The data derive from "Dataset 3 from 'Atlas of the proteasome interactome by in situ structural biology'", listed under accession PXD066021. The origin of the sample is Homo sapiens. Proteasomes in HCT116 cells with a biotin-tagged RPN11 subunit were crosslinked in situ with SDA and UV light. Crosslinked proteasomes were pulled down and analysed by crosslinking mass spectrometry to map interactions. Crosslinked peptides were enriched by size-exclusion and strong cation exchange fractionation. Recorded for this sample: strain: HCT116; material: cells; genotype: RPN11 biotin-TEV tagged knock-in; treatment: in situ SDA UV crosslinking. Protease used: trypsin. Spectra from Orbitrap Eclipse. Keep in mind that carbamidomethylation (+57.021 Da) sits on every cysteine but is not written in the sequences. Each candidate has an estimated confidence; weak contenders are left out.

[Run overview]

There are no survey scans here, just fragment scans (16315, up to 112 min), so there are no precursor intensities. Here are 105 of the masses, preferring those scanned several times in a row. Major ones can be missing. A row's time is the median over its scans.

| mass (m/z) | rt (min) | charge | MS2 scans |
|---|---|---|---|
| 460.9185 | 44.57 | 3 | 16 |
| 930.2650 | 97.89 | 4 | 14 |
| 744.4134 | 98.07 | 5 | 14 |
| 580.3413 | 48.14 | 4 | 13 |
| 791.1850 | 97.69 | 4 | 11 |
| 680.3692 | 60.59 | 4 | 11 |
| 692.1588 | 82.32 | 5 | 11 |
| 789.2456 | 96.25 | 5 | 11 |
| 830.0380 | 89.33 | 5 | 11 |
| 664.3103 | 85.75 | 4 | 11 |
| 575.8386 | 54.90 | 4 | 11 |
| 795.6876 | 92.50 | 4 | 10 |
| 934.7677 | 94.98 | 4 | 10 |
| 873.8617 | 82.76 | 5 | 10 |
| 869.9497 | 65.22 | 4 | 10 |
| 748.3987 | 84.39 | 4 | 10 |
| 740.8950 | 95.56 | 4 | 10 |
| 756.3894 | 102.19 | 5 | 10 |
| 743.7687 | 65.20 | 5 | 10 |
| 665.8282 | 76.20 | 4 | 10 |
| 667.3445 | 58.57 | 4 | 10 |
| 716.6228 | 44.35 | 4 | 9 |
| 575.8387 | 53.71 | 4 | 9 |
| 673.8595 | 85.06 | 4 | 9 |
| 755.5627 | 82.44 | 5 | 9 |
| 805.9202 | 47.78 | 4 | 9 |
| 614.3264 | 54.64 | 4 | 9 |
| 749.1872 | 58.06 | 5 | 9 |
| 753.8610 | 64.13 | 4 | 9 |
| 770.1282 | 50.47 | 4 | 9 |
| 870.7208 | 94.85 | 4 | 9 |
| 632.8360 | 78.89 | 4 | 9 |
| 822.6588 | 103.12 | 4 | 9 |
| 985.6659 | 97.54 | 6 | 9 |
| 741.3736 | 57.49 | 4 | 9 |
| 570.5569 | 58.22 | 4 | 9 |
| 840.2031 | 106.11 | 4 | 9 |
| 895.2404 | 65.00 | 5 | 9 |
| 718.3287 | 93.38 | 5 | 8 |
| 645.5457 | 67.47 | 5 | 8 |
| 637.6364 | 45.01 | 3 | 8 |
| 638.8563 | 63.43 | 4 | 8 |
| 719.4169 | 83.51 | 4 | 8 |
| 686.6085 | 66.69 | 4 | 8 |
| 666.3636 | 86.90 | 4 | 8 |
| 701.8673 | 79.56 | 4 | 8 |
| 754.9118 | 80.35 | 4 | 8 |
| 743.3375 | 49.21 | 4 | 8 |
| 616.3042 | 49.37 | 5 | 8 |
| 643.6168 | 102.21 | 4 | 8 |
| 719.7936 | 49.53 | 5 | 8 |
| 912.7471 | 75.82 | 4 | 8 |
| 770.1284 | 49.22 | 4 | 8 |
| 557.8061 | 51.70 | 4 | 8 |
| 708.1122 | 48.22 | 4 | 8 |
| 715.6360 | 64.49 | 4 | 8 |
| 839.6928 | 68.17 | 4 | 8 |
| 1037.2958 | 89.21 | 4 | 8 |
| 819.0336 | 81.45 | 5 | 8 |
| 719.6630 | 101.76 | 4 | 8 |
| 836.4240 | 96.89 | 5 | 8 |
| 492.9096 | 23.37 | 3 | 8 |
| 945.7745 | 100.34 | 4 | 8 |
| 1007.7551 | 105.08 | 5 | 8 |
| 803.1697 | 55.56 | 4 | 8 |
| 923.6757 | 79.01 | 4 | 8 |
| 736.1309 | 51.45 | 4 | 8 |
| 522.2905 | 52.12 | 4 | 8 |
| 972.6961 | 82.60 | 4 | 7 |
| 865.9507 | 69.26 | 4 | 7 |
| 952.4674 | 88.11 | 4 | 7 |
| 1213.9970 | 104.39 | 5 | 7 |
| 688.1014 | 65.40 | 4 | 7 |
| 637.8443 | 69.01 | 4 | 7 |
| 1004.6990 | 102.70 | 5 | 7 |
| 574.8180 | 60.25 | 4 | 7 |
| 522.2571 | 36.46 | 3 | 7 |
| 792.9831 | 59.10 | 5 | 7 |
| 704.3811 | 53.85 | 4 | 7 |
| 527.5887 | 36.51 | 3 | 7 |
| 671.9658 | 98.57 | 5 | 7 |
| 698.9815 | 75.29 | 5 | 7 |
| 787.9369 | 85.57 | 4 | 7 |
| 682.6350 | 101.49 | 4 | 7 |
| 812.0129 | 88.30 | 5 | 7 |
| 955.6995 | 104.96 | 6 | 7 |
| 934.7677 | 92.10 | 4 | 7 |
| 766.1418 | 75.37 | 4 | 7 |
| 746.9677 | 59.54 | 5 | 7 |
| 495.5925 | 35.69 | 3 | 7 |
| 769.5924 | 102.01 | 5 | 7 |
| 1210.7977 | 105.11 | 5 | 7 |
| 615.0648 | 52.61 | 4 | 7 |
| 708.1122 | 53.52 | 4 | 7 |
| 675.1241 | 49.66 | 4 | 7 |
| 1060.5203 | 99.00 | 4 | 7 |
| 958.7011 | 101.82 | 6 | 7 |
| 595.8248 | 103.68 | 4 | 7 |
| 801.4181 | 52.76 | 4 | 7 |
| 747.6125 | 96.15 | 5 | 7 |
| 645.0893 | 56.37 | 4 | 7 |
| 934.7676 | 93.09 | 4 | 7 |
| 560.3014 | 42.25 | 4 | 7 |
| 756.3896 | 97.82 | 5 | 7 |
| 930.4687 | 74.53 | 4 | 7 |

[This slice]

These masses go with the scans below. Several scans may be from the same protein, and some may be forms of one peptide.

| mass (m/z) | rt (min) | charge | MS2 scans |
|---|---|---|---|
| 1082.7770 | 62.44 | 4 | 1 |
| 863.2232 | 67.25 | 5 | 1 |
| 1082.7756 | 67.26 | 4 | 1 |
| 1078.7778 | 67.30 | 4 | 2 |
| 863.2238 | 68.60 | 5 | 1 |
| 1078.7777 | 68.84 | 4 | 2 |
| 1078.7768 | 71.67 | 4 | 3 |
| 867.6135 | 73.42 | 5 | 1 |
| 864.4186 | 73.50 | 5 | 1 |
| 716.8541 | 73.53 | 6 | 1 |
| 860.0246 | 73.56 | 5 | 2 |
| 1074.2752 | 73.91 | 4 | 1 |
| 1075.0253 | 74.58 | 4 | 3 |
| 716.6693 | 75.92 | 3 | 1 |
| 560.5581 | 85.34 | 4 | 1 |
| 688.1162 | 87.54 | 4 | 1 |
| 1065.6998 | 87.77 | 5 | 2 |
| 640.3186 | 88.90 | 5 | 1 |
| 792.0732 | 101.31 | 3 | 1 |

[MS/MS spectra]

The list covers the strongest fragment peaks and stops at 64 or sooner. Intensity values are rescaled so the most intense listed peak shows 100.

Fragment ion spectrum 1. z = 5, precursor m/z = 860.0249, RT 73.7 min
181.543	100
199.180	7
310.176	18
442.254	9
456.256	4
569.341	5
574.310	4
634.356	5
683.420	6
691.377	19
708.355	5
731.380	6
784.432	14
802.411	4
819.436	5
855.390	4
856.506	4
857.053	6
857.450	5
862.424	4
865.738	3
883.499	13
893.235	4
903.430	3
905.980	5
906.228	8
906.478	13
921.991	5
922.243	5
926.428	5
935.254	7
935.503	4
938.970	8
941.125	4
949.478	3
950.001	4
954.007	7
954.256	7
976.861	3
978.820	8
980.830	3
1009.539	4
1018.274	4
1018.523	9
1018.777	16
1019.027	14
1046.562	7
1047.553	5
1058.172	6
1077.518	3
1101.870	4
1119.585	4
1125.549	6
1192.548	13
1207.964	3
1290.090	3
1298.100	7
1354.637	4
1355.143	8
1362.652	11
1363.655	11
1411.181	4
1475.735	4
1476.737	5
Putative peptide: RIADISQVYTQNAEMRPLGCCMILIGIDEEQGPQVYK, 0.90
Fragment ions:
y2: 310.176
b8^2: 442.254
b4: 456.256
b5: 569.341
b10^2: 574.310
y5: 634.356
y6: 691.377
b7: 784.432
y7-NH3: 802.411
y7: 819.436
b22^3: 865.738
b8: 883.499
b23^3: 903.430
b16^2: 938.970
b24^3: 941.125
b25^3: 978.820
b9: 1046.562
y9: 1077.518
y10: 1192.548
b22^2: 1298.100
b23^2: 1354.637
b23^2 13C: 1355.143
y12: 1362.652
y12 13C: 1363.655
b24^2: 1411.181
y13: 1475.735
y13 13C: 1476.737

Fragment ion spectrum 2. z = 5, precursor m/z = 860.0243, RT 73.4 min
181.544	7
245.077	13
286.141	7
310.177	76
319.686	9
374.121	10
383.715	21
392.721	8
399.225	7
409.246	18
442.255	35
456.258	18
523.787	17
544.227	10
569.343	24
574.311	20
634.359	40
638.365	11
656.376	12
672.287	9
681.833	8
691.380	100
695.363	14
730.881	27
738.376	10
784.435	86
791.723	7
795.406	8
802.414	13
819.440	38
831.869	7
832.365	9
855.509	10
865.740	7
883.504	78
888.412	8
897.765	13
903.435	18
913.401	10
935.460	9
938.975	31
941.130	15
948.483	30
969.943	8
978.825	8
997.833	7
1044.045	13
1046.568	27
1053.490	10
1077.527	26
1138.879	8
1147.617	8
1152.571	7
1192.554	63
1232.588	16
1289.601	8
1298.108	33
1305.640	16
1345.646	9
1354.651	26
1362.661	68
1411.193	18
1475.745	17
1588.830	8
The same precursor as scan 1 and at about the same time. Recurring here: that scan's y2, y5, y6, y7, y9, y10, y12 and y13.
Putative peptide: RIADISQVYTQNAEMRPLGCCMILIGIDEEQGPQVYK, 0.99
Fragment ions:
internal-DE: 245.077
internal-GID: 286.141
y2: 310.177
b6-H2O^2: 319.686
internal-DEE: 374.121
b7-H2O^2: 383.715
b7^2: 392.721
internal-IGID: 399.225
y3: 409.246
b8^2: 442.255
b4: 456.258
b9^2: 523.787
b5: 569.343
b10^2: 574.311
y5: 634.359
b6-H2O: 638.365
b6: 656.376
y12^2: 681.833
y6: 691.380
b12^2: 695.363
b13^2: 730.881
y13^2: 738.376
b7: 784.435
b14^2: 795.406
y7-NH3: 802.414
y7: 819.440
a8: 855.509
b22^3: 865.740
b8: 883.504
b23^3: 903.435
b16^2: 938.975
b24^3: 941.130
y8: 948.483
b25^3: 978.825
b26^3: 997.833
b18^2: 1044.045
b9: 1046.568
y9: 1077.527
b10: 1147.617
b20^2: 1152.571
y10: 1192.554
b21^2: 1232.588
b22-NH3^2: 1289.601
b22^2: 1298.108
y11: 1305.640
b23^2: 1354.651
y12: 1362.661
b24^2: 1411.193
y13: 1475.745
y14: 1588.830

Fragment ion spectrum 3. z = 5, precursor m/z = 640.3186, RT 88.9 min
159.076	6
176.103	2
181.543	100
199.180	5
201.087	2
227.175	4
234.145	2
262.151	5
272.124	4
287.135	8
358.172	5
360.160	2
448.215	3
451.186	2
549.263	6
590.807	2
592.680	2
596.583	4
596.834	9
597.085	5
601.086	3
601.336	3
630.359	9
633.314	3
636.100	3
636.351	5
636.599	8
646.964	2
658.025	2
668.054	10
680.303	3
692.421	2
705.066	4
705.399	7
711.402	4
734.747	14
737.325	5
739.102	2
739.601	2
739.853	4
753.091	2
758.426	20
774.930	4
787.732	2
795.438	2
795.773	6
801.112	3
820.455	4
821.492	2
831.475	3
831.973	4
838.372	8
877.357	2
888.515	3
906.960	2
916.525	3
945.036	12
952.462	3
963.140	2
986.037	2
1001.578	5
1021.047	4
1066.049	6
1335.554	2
Putative peptide: LLDSSTVTHLFKITENIGCVMTGMTADSR, 0.90
Fragment ions:
a2: 199.180
b2: 227.175
y2: 262.151
y7-H2O^2: 360.160
y4: 448.215
y5: 549.263
y6: 680.303
y7: 737.325
y8: 838.372

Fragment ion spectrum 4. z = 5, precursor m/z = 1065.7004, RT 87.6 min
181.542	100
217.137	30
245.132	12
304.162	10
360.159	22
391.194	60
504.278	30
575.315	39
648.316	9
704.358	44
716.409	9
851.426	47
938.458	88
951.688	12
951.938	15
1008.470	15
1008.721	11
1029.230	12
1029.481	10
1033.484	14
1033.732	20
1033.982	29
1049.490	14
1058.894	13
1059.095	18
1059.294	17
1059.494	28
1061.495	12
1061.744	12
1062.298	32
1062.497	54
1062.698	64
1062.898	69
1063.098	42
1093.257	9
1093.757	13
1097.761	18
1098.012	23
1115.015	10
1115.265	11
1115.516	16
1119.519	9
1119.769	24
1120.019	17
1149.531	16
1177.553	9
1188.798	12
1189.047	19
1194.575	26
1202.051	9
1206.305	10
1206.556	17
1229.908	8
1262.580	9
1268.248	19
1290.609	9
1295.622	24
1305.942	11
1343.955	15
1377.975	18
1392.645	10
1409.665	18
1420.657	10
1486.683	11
Putative peptide: no peptide assigned

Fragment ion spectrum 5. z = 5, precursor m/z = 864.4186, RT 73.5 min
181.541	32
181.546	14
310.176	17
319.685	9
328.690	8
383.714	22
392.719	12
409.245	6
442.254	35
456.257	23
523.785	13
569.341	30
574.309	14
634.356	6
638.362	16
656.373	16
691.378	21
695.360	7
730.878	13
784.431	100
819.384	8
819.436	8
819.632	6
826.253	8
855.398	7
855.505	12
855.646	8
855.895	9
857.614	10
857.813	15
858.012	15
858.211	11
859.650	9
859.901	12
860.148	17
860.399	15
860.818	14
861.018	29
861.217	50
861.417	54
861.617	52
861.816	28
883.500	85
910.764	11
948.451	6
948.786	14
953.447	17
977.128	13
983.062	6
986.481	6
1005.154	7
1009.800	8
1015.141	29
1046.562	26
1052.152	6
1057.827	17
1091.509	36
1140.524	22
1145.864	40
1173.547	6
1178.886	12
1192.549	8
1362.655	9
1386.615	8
Putative peptide: not identified

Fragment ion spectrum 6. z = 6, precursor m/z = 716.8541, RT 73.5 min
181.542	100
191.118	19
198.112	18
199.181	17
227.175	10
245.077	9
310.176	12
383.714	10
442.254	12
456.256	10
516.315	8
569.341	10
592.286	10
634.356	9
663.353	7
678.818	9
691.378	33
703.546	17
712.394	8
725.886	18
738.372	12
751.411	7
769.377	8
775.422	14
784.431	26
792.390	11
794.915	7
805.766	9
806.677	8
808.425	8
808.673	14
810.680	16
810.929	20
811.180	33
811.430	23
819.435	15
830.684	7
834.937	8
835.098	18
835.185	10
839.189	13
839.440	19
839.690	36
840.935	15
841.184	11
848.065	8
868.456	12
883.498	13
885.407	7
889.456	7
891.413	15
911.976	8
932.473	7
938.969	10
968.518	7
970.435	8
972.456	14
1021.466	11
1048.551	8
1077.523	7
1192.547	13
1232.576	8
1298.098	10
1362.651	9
The same neutral mass as scan 2, in a different charge state and at about the same time. Shared peaks include scan 2's y2, y5, y6, y7, y9, y10, y12 and y13^2.
Putative peptide: RIADISQVYTQNAEMRPLGCCMILIGIDEEQGPQVYK, 0.90
Fragment ions:
y2: 310.176
b7-H2O^2: 383.714
b8^2: 442.254
b4: 456.256
b5: 569.341
y5: 634.356
y6: 691.378
y13^2: 738.372
b7: 784.431
y14^2: 794.915
y7: 819.435
b8: 883.498
b16^2: 938.969
y9: 1077.523
y10: 1192.547
b21^2: 1232.576
b22^2: 1298.098
y12: 1362.651

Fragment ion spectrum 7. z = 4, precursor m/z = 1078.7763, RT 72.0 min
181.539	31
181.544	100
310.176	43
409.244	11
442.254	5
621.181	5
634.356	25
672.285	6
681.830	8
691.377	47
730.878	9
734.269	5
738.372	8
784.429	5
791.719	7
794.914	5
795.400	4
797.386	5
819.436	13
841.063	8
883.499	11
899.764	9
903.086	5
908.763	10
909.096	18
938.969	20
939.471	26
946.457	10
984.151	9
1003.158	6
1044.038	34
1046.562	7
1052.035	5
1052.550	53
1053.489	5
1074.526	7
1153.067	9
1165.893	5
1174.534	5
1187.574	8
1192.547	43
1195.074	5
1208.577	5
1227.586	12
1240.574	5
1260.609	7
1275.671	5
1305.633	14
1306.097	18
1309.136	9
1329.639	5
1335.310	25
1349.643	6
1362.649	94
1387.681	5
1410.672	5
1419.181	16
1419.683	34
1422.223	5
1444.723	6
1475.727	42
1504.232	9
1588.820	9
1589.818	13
Relative to scan 1, the neutral mass is about 15.99 Da heavier. Recurring here: that scan's b16^2, y2, y5, y6, y7, y10, y12 and y13. Moved by the same mass, divided by the ion's charge: scan 1's b22^2 to 1306.097, b23^3 to 908.763, b24^2 to 1419.181, b24^3 to 946.457, b25^3 to 984.151.
Putative peptide: RIADISQVYTQNAEMRPLGCCM[Oxidation]ILIGIDEEQGPQVYK, 0.80; or RIADISQVYTQNAEM[Oxidation]RPLGCCMILIGIDEEQGPQVYK, 0.15
Fragment ions (top candidate):
y2: 310.176
y3: 409.244
b8^2: 442.254
y5: 634.356
y12^2: 681.830
y6: 691.377
b13^2: 730.878
y13^2: 738.372
b7: 784.429
y14^2: 794.914
b14^2: 795.400
y7: 819.436
b8: 883.499
b23^3: 908.763
b23^3 13C: 909.096
b16^2: 938.969
b16^2 13C: 939.471
b24^3: 946.457
b25^3: 984.151
b26^3: 1003.158
b18^2: 1044.038
b9: 1046.562
p-NH3^4: 1074.526
y10-H2O: 1174.534
y10: 1192.547
b11: 1275.671
y11: 1305.633
b22^2: 1306.097
y12: 1362.649
b24-NH3^2: 1410.672
b24^2: 1419.181
b24^2 13C: 1419.683
y13: 1475.727
b26^2: 1504.232
y14: 1588.820
y14 13C: 1589.818

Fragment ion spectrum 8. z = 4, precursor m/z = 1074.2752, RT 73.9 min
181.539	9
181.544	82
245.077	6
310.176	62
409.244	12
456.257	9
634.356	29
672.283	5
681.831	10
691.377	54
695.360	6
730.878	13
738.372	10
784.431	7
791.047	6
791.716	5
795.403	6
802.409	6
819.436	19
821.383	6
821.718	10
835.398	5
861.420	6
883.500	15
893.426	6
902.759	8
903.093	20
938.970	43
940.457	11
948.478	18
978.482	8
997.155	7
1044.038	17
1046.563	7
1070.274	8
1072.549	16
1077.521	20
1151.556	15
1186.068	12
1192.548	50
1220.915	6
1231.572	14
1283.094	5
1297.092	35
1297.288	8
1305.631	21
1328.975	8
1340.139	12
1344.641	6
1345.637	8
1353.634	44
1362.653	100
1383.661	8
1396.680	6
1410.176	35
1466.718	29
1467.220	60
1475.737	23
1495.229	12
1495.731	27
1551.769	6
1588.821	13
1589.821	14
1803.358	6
Putative peptide: no confident match

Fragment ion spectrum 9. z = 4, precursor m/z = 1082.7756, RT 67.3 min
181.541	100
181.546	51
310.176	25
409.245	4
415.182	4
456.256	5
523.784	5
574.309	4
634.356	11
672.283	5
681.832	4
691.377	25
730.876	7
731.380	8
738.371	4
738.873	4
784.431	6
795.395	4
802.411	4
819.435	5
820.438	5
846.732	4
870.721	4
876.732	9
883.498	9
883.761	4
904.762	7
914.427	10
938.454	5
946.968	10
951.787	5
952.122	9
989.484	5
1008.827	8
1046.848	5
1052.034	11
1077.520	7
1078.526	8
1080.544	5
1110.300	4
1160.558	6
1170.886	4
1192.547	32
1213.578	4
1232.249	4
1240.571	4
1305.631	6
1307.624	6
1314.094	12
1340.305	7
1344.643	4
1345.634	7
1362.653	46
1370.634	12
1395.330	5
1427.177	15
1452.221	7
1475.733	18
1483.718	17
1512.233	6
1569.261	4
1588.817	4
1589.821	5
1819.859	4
Relative to scan 1, this peptide measures about 31.99 Da heavier. Shared peaks include scan 1's y2, y5, y6, y7, y9, y10, y12 and y13. Shifted by that mass, divided by the ion's charge: that scan's b22^2 to 1314.094, b23^2 to 1370.634, b24^2 to 1427.177, b24^3 to 951.787, b25^3 to 989.484.
Putative peptide: RIADISQVYTQNAEM[Oxidation]RPLGCCM[Oxidation]ILIGIDEEQGPQVYK, 0.99
Fragment ions:
y2: 310.176
y3: 409.245
internal-GIDE: 415.182
b4: 456.256
b9^2: 523.784
b10^2: 574.309
y5: 634.356
y12^2: 681.832
y6: 691.377
b13^2: 730.876
b13^2 13C: 731.380
y13^2: 738.371
y13^2 13C: 738.873
b7: 784.431
b14^2: 795.395
y7-NH3: 802.411
y7: 819.435
y7 13C: 820.438
b8: 883.498
b16-NH3^2: 938.454
b16^2: 946.968
b24^3: 951.787
b24^3 13C: 952.122
b25^3: 989.484
b18^2: 1052.034
y9: 1077.520
p-NH3^4: 1078.526
b19^2: 1080.544
b20^2: 1160.558
y10: 1192.547
b32^3: 1232.249
b21^2: 1240.571
y11: 1305.631
b22^2: 1314.094
b35^3: 1340.305
y12-H2O: 1344.643
y12-NH3: 1345.634
y12: 1362.653
b23^2: 1370.634
b24^2: 1427.177
y13: 1475.733
b25^2: 1483.718
b26^2: 1512.233
y14: 1588.817
y14 13C: 1589.821

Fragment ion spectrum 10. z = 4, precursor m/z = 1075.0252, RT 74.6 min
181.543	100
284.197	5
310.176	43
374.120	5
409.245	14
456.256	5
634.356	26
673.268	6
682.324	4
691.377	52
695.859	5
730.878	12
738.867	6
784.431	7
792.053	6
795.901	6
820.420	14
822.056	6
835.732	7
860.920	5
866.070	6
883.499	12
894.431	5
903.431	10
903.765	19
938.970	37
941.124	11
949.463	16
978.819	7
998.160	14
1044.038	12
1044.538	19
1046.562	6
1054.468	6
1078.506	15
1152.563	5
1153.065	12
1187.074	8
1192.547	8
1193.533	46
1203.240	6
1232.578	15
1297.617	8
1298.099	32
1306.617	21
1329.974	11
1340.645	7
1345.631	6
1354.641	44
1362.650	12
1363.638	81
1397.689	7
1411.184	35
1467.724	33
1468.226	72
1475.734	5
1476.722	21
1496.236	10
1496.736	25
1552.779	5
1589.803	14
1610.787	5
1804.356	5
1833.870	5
Against scan 1, this peptide measures about 0.98 Da heavier. Recurring here: scan 1's b23^2, b23^3, b24^2, b24^3, b25^3, y2, y5 and y6. Moved by the same mass: scan 1's y7 to 820.420, y9 to 1078.506, y10 to 1193.533, y12 to 1363.638, y13 to 1476.722.
Putative peptide: RIADISQVYTQNAEMRPLGCCMILIGIDEEQ[Deamidated]GPQVYK, 0.98
Fragment ions:
internal-LIG: 284.197
y2: 310.176
internal-DEE: 374.120
y3: 409.245
b4: 456.256
y5: 634.356
y12^2: 682.324
y6: 691.377
b13^2: 730.878
y13^2: 738.867
b7: 784.431
y7: 820.420
b21^3: 822.056
b15^2: 860.920
b8: 883.499
b23^3: 903.431
b23^3 13C: 903.765
b16^2: 938.970
b24^3: 941.124
y8: 949.463
b25^3: 978.819
b18^2: 1044.038
b18^2 13C: 1044.538
b9: 1046.562
y9: 1078.506
b20^2: 1152.563
b20^2 13C: 1153.065
y10: 1193.533
b21^2: 1232.578
b22^2: 1298.099
y11: 1306.617
b35^3: 1329.974
y12-H2O: 1345.631
b23^2: 1354.641
y12: 1363.638
b24^2: 1411.184
b25^2: 1467.724
b25^2 13C: 1468.226
y13: 1476.722
b26^2: 1496.236
b26^2 13C: 1496.736
b27^2: 1552.779
b14: 1589.803

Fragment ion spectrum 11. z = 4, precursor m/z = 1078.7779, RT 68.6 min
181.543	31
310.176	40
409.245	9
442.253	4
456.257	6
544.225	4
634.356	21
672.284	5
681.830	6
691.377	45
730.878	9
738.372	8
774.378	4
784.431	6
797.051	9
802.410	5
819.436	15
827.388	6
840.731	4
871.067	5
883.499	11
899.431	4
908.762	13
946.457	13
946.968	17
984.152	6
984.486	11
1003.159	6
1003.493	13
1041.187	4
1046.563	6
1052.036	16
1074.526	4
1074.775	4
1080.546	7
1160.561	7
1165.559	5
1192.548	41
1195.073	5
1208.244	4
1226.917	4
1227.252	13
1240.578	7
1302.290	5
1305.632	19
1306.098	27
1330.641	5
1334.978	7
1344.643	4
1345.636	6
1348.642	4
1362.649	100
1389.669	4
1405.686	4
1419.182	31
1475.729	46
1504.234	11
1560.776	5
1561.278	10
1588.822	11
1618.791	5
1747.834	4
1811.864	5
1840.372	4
Relative to scan 9, this peptide measures about 15.99 Da lighter. Shared peaks include scan 9's y7, y10, y11, y12, y12^2, y13, y13^2 and y14. Shifted by that mass, divided by the ion's charge: scan 9's b22^2 to 1306.098, b24^2 to 1419.182, b24^3 to 946.457, b25^3 to 984.152, b26^2 to 1504.234.
Putative peptide: RIADISQVYTQNAEM[Oxidation]RPLGCCMILIGIDEEQGPQVYK, 0.99
Fragment ions:
y2: 310.176
y3: 409.245
b8^2: 442.253
b4: 456.257
y5: 634.356
y12^2: 681.830
y6: 691.377
b13^2: 730.878
y13^2: 738.372
b7: 784.431
y7-NH3: 802.410
y7: 819.436
b21^3: 827.388
b22^3: 871.067
b8: 883.499
b23^3: 908.762
b24^3: 946.457
b16^2: 946.968
b25^3: 984.152
b25^3 13C: 984.486
b26^3: 1003.159
b26^3 13C: 1003.493
b9: 1046.563
b18^2: 1052.036
p-NH3^4: 1074.526
p-NH3^4 13C: 1074.775
b19^2: 1080.546
b20^2: 1160.561
y10: 1192.548
b32^3: 1226.917
b32^3 13C: 1227.252
b21^2: 1240.578
y11: 1305.632
b22^2: 1306.098
b35^3: 1334.978
y12-H2O: 1344.643
y12-NH3: 1345.636
y12: 1362.649
b24^2: 1419.182
y13: 1475.729
b26^2: 1504.234
b27^2: 1560.776
b27^2 13C: 1561.278
y14: 1588.822

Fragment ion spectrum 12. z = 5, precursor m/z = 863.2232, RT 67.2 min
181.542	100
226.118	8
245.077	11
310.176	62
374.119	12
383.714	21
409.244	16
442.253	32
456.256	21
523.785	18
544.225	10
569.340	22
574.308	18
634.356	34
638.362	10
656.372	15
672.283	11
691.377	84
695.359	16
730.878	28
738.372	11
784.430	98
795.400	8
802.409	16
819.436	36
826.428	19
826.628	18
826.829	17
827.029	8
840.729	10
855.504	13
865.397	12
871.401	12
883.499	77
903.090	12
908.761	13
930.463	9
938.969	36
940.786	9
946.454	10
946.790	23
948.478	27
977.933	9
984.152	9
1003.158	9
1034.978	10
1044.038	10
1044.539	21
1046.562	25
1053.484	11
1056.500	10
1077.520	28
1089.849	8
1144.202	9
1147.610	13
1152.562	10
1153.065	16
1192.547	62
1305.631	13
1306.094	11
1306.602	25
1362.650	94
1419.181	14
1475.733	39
The same neutral mass as scan 11, in a different charge state. A modification may sit on another residue here, which would move the fragments between the two sites. The peaks in common include that scan's y5, y6, y7, y10, y11, y12, y13 and y13^2.
Putative peptide: RIADISQVYTQNAEMRPLGCCM[Oxidation]ILIGIDEEQGPQVYK, 0.99
Fragment ions:
internal-PQ: 226.118
internal-DE: 245.077
y2: 310.176
internal-DEE: 374.119
b7-H2O^2: 383.714
y3: 409.244
b8^2: 442.253
b4: 456.256
b9^2: 523.785
b5: 569.340
b10^2: 574.308
y5: 634.356
b6-H2O: 638.362
b6: 656.372
y6: 691.377
b12^2: 695.359
b13^2: 730.878
y13^2: 738.372
b7: 784.430
b14^2: 795.400
y7-NH3: 802.409
y7: 819.436
a8: 855.504
b8: 883.499
b23^3: 908.761
y8-H2O: 930.463
b16^2: 938.969
b24^3: 946.454
b24^3 13C: 946.790
y8: 948.478
b25^3: 984.152
b26^3: 1003.158
b18^2: 1044.038
b18^2 13C: 1044.539
b9: 1046.562
y9: 1077.520
b10: 1147.610
b20^2: 1152.562
b20^2 13C: 1153.065
y10: 1192.547
y11: 1305.631
b22^2: 1306.094
b22^2 13C: 1306.602
y12: 1362.650
b24^2: 1419.181
y13: 1475.733

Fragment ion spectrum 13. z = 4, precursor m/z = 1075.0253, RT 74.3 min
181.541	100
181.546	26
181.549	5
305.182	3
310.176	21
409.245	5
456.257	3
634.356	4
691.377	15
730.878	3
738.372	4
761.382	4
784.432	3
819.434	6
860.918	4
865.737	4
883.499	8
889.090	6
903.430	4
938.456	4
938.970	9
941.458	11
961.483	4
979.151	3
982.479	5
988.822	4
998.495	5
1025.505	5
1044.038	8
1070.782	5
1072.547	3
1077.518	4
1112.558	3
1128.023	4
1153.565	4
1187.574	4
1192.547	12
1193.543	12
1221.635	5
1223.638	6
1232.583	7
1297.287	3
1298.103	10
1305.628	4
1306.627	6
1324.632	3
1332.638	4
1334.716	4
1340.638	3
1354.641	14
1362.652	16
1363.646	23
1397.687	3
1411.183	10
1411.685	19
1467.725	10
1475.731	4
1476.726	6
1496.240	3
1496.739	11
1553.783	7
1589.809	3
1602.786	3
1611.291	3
Putative peptide: RIADISQVYTQNAEMRPLGCCMILIGIDEEQGPQVYK via the M+1 peak, 0.90
Fragment ions:
y2: 310.176
y3: 409.245
b4: 456.257
y5: 634.356
y6: 691.377
b13^2: 730.878
y13^2: 738.372
b7: 784.432
y7: 819.434
b15^2: 860.918
b22^3: 865.737
b8: 883.499
b23^3: 903.430
b16^2: 938.970
b18^2: 1044.038
b19^2: 1072.547
y9: 1077.518
y10: 1192.547
y10 13C: 1193.543
b21^2: 1232.583
b22^2: 1298.103
y11: 1305.628
y11 13C: 1306.627
b23^2: 1354.641
y12: 1362.652
y12 13C: 1363.646
b24^2: 1411.183
b24^2 13C: 1411.685
b25^2: 1467.725
y13: 1475.731
y13 13C: 1476.726
b26^2: 1496.240
b26^2 13C: 1496.739

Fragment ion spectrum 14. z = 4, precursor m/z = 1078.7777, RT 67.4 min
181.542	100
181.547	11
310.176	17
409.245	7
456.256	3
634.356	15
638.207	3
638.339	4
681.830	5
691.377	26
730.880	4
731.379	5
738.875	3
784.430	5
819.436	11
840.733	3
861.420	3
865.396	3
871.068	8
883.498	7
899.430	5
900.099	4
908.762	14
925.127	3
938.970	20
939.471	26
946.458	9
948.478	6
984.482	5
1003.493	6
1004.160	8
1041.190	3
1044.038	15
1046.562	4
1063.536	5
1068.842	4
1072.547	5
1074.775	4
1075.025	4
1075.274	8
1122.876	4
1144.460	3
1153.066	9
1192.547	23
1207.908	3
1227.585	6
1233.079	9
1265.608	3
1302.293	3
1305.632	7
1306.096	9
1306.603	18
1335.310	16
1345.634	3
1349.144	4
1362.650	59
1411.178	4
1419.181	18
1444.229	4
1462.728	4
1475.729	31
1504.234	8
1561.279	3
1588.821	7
Same precursor as scan 11. A modification may sit on another residue here, which would move the fragments between the two sites. The peaks in common include that scan's y6, y7, y10, y11, y12, y12^2, y13 and y14.
Putative peptide: RIADISQVYTQNAEMRPLGCCM[Oxidation]ILIGIDEEQGPQVYK, 0.99
Fragment ions:
y2: 310.176
y3: 409.245
b4: 456.256
y5: 634.356
b11^2: 638.339
y12^2: 681.830
y6: 691.377
b13^2: 730.880
b13^2 13C: 731.379
b7: 784.430
y7: 819.436
b22^3: 871.068
b8: 883.498
b23^3: 908.762
b16^2: 938.970
b16^2 13C: 939.471
b24^3: 946.458
y8: 948.478
b18^2: 1044.038
b9: 1046.562
b19-H2O^2: 1063.536
b19^2: 1072.547
y10: 1192.547
b31^3: 1207.908
y11: 1305.632
b22^2: 1306.096
b22^2 13C: 1306.603
y12-NH3: 1345.634
y12: 1362.650
b24^2: 1419.181
y13: 1475.729
b26^2: 1504.234
y14: 1588.821

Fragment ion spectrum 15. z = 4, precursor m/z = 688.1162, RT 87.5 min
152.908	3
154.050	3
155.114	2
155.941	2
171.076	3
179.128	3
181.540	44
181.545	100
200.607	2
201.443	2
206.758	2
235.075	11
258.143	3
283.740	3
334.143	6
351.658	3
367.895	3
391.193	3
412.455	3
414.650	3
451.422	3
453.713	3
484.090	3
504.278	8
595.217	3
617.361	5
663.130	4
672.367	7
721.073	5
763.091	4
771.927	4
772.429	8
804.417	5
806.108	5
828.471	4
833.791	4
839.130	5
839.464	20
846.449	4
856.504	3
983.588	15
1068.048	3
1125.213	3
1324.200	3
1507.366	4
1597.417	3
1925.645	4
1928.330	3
Putative peptide: SM[Oxidation]VEQLDKFLNDTTKPVGLLLSER, 0.90
Fragment ions:
b2-CH4SO: 171.076
b2: 235.075
b3: 334.143
y3: 391.193
y4: 504.278
y5: 617.361
y20^3: 763.091
y14^2: 771.927
y14^2 13C: 772.429
y21^3: 806.108
y15^2: 828.471
y22^3: 839.130
y9: 983.588

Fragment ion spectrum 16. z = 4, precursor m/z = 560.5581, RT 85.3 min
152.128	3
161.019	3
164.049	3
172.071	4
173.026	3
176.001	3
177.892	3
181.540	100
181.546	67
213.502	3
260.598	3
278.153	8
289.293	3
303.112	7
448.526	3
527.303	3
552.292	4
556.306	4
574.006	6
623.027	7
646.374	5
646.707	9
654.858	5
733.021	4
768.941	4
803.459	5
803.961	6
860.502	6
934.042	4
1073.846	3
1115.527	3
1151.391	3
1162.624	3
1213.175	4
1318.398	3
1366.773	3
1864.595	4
Putative peptide: NGMAFLAIIHALRPDLIDMK, 0.90
Fragment ions:
b2: 172.071
y2: 278.153
b3: 303.112
p-NH3^4: 556.306
y17^3: 646.374
y17^3 13C: 646.707
y11^2: 654.858
y14^2: 803.459
y14^2 13C: 803.961

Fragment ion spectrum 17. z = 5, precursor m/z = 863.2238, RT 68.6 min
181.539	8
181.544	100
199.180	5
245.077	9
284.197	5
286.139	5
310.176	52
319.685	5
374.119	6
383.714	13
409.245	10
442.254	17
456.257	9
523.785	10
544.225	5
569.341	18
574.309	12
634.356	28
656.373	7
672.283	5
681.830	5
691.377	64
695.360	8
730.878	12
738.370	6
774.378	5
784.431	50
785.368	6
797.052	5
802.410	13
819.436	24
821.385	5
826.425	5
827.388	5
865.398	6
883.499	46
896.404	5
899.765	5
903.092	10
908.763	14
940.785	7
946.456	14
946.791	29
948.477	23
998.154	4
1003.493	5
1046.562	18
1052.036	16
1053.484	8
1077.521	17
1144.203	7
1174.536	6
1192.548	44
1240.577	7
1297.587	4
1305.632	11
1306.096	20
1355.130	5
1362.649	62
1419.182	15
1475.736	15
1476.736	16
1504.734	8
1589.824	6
The same neutral mass as scan 11, in a different charge state and at about the same time. Recurring here: that scan's y6, y7, y10, y11, y12, y12^2, y13 and y13^2.
Putative peptide: RIADISQVYTQNAEM[Oxidation]RPLGCCMILIGIDEEQGPQVYK, 0.98
Fragment ions:
internal-DE: 245.077
internal-LIG: 284.197
internal-GID: 286.139
y2: 310.176
b6-H2O^2: 319.685
internal-DEE: 374.119
b7-H2O^2: 383.714
y3: 409.245
b8^2: 442.254
b4: 456.257
b9^2: 523.785
b5: 569.341
b10^2: 574.309
y5: 634.356
b6: 656.373
y12^2: 681.830
y6: 691.377
b12^2: 695.360
b13^2: 730.878
y13^2: 738.370
b7: 784.431
y7-NH3: 802.410
y7: 819.436
b21^3: 827.388
b8: 883.499
b23^3: 908.763
b24^3: 946.456
b24^3 13C: 946.791
y8: 948.477
b9: 1046.562
b18^2: 1052.036
y9: 1077.521
y10-H2O: 1174.536
y10: 1192.548
b21^2: 1240.577
b22-NH3^2: 1297.587
y11: 1305.632
b22^2: 1306.096
y12: 1362.649
b24^2: 1419.182
y13: 1475.736
y13 13C: 1476.736

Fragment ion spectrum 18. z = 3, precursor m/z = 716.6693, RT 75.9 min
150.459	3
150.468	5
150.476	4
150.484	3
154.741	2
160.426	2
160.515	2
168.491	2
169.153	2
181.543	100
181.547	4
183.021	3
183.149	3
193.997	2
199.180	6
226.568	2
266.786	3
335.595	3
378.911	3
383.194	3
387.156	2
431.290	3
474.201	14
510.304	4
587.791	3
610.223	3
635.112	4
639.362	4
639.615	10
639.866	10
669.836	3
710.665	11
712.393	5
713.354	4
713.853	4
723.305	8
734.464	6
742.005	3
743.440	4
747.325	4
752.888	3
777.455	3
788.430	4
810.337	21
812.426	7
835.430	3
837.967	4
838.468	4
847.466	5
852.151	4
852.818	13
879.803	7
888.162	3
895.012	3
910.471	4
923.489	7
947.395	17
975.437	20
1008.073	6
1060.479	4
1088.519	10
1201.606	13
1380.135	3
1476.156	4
Putative peptide: none found

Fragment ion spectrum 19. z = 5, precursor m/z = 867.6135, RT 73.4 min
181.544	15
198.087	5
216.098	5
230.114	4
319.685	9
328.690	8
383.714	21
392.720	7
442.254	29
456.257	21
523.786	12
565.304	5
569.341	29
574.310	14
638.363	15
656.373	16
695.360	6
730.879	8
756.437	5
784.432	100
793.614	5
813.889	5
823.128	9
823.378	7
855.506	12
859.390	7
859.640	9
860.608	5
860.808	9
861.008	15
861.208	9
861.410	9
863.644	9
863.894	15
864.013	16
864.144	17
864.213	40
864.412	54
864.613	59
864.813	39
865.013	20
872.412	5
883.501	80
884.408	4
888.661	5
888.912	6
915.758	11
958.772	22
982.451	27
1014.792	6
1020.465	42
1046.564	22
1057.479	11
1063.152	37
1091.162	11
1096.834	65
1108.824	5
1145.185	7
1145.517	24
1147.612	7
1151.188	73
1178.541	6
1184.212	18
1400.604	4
Putative peptide: RIADISQVYTQNAEMRPLGCCMILIGIDEEQGPQVYK with a calcium ion in place of two protons (+37.947 Da); the site is not settled, 0.40
Fragment ions:
internal-SQ-H2O: 198.087
internal-SQ: 216.098
internal-TQ: 230.114
b6-H2O^2: 319.685
b6^2: 328.690
b7-H2O^2: 383.714
b7^2: 392.720
b8^2: 442.254
b4: 456.257
b9^2: 523.786
b10-H2O^2: 565.304
b5: 569.341
b10^2: 574.310
b6-H2O: 638.363
b6: 656.373
b12^2: 695.360
b13^2: 730.879
a7: 756.437
b7: 784.432
y14^2: 813.889
a8: 855.506
p-H2O^5: 864.013
p-NH3^5: 864.213
p-NH3^5 13C: 864.412
p-NH3^5 13C2: 864.613
p-NH3^5 13C3: 864.813
b8: 883.501
y23^3: 915.758
y24^3: 958.772
y25^3: 982.451
y26^3: 1020.465
b9: 1046.564
y27^3: 1063.152
y28^3: 1096.834
b10: 1147.612
y29^3: 1151.188
y30^3: 1184.212
y12: 1400.604

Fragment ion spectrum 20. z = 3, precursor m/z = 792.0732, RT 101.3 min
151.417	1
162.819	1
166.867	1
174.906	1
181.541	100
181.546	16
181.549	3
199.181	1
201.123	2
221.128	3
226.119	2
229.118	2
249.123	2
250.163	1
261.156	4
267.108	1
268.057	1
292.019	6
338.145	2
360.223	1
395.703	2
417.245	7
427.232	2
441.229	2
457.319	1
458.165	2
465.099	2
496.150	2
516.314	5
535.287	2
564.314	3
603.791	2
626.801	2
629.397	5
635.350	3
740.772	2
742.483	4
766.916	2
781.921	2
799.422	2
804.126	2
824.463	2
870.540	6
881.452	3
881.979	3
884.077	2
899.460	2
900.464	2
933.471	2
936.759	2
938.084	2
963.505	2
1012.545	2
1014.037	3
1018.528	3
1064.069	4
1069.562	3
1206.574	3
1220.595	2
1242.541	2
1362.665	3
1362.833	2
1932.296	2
Putative peptide: none found

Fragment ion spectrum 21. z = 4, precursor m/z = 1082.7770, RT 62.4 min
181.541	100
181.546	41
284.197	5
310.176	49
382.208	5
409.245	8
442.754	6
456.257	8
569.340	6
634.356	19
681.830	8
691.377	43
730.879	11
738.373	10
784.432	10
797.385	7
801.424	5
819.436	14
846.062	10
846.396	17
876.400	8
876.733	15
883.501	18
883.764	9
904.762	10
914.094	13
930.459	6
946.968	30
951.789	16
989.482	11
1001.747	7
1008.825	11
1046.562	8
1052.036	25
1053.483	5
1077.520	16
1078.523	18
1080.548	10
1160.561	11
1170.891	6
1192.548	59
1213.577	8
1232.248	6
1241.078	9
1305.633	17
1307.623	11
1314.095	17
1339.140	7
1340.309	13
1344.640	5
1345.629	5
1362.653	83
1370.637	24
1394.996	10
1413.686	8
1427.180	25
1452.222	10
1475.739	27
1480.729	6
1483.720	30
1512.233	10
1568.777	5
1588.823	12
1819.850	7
Same precursor as scan 9, but 5 min earlier. Shared peaks include that scan's y9, y10, y11, y12, y12^2, y13, y13^2 and y14.
Putative peptide: RIADISQVYTQNAEM[Oxidation]RPLGCCM[Oxidation]ILIGIDEEQGPQVYK, 0.98
Fragment ions:
internal-LIG: 284.197
y2: 310.176
internal-GPQV: 382.208
y3: 409.245
b4: 456.257
b5: 569.340
y5: 634.356
y12^2: 681.830
y6: 691.377
b13^2: 730.879
y13^2: 738.373
b7: 784.432
y7: 819.436
b22^3: 876.400
b22^3 13C: 876.733
b8: 883.501
b23^3: 914.094
y8-H2O: 930.459
b16^2: 946.968
b24^3: 951.789
b25^3: 989.482
b9: 1046.562
b18^2: 1052.036
y9: 1077.520
p-NH3^4: 1078.523
b19^2: 1080.548
b20^2: 1160.561
y10: 1192.548
b32^3: 1232.248
y11: 1305.633
b22^2: 1314.095
b35^3: 1340.309
y12-H2O: 1344.640
y12-NH3: 1345.629
y12: 1362.653
b23^2: 1370.637
b24^2: 1427.180
y13: 1475.739
b25^2: 1483.720
b26^2: 1512.233
b27^2: 1568.777
y14: 1588.823

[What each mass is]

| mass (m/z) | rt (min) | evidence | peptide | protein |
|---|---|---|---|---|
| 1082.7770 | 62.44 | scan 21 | RIADISQVYTQNAEM[Oxidation]RPLGCCM[Oxidation]ILIGIDEEQGPQVYK | PSMA6 |
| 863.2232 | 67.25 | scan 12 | RIADISQVYTQNAEMRPLGCCM[Oxidation]ILIGIDEEQGPQVYK | PSMA6 |
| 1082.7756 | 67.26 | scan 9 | RIADISQVYTQNAEM[Oxidation]RPLGCCM[Oxidation]ILIGIDEEQGPQVYK | PSMA6 |
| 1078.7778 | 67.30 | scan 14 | RIADISQVYTQNAEMRPLGCCM[Oxidation]ILIGIDEEQGPQVYK | PSMA6 |
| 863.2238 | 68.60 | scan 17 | RIADISQVYTQNAEM[Oxidation]RPLGCCMILIGIDEEQGPQVYK | PSMA6 |
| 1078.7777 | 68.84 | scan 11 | RIADISQVYTQNAEM[Oxidation]RPLGCCMILIGIDEEQGPQVYK | PSMA6 |
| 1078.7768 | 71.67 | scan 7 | RIADISQVYTQNAEMRPLGCCM[Oxidation]ILIGIDEEQGPQVYK (site uncertain) | PSMA6 |
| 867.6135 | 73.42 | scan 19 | RIADISQVYTQNAEMRPLGCCMILIGIDEEQGPQVYK with a calcium ion in place of two protons (+37.947 Da) (unlocalised) (only a guess) | PSMA6, if the peptide is right |
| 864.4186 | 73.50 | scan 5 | unassigned | - |
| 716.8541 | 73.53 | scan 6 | RIADISQVYTQNAEMRPLGCCMILIGIDEEQGPQVYK | PSMA6 |
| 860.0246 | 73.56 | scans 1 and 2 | RIADISQVYTQNAEMRPLGCCMILIGIDEEQGPQVYK | PSMA6 |
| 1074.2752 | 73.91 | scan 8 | unassigned | - |
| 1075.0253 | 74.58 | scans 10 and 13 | RIADISQVYTQNAEMRPLGCCMILIGIDEEQ[Deamidated]GPQVYK | PSMA6 |
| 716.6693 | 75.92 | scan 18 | unassigned | - |
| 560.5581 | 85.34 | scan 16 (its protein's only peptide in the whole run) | NGMAFLAIIHALRPDLIDMK | SYNE2 (rests on one peptide) |
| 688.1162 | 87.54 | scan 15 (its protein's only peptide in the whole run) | SM[Oxidation]VEQLDKFLNDTTKPVGLLLSER | BCCIP (rests on one peptide) |
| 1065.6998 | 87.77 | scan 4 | unassigned | - |
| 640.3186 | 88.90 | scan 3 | LLDSSTVTHLFKITENIGCVMTGMTADSR | PSMA6 |
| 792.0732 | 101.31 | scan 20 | unassigned | - |

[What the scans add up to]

- Scans 1, 2, 3, 6, 7, 9, 10, 11, 12, 13, 14, 17 and 21: 2 peptides of Proteasome subunit alpha type-6 (PSMA6, P60900). These scans cover residues 60-88 and 117-153 of its 246 residues. Scan 19 may belong here too.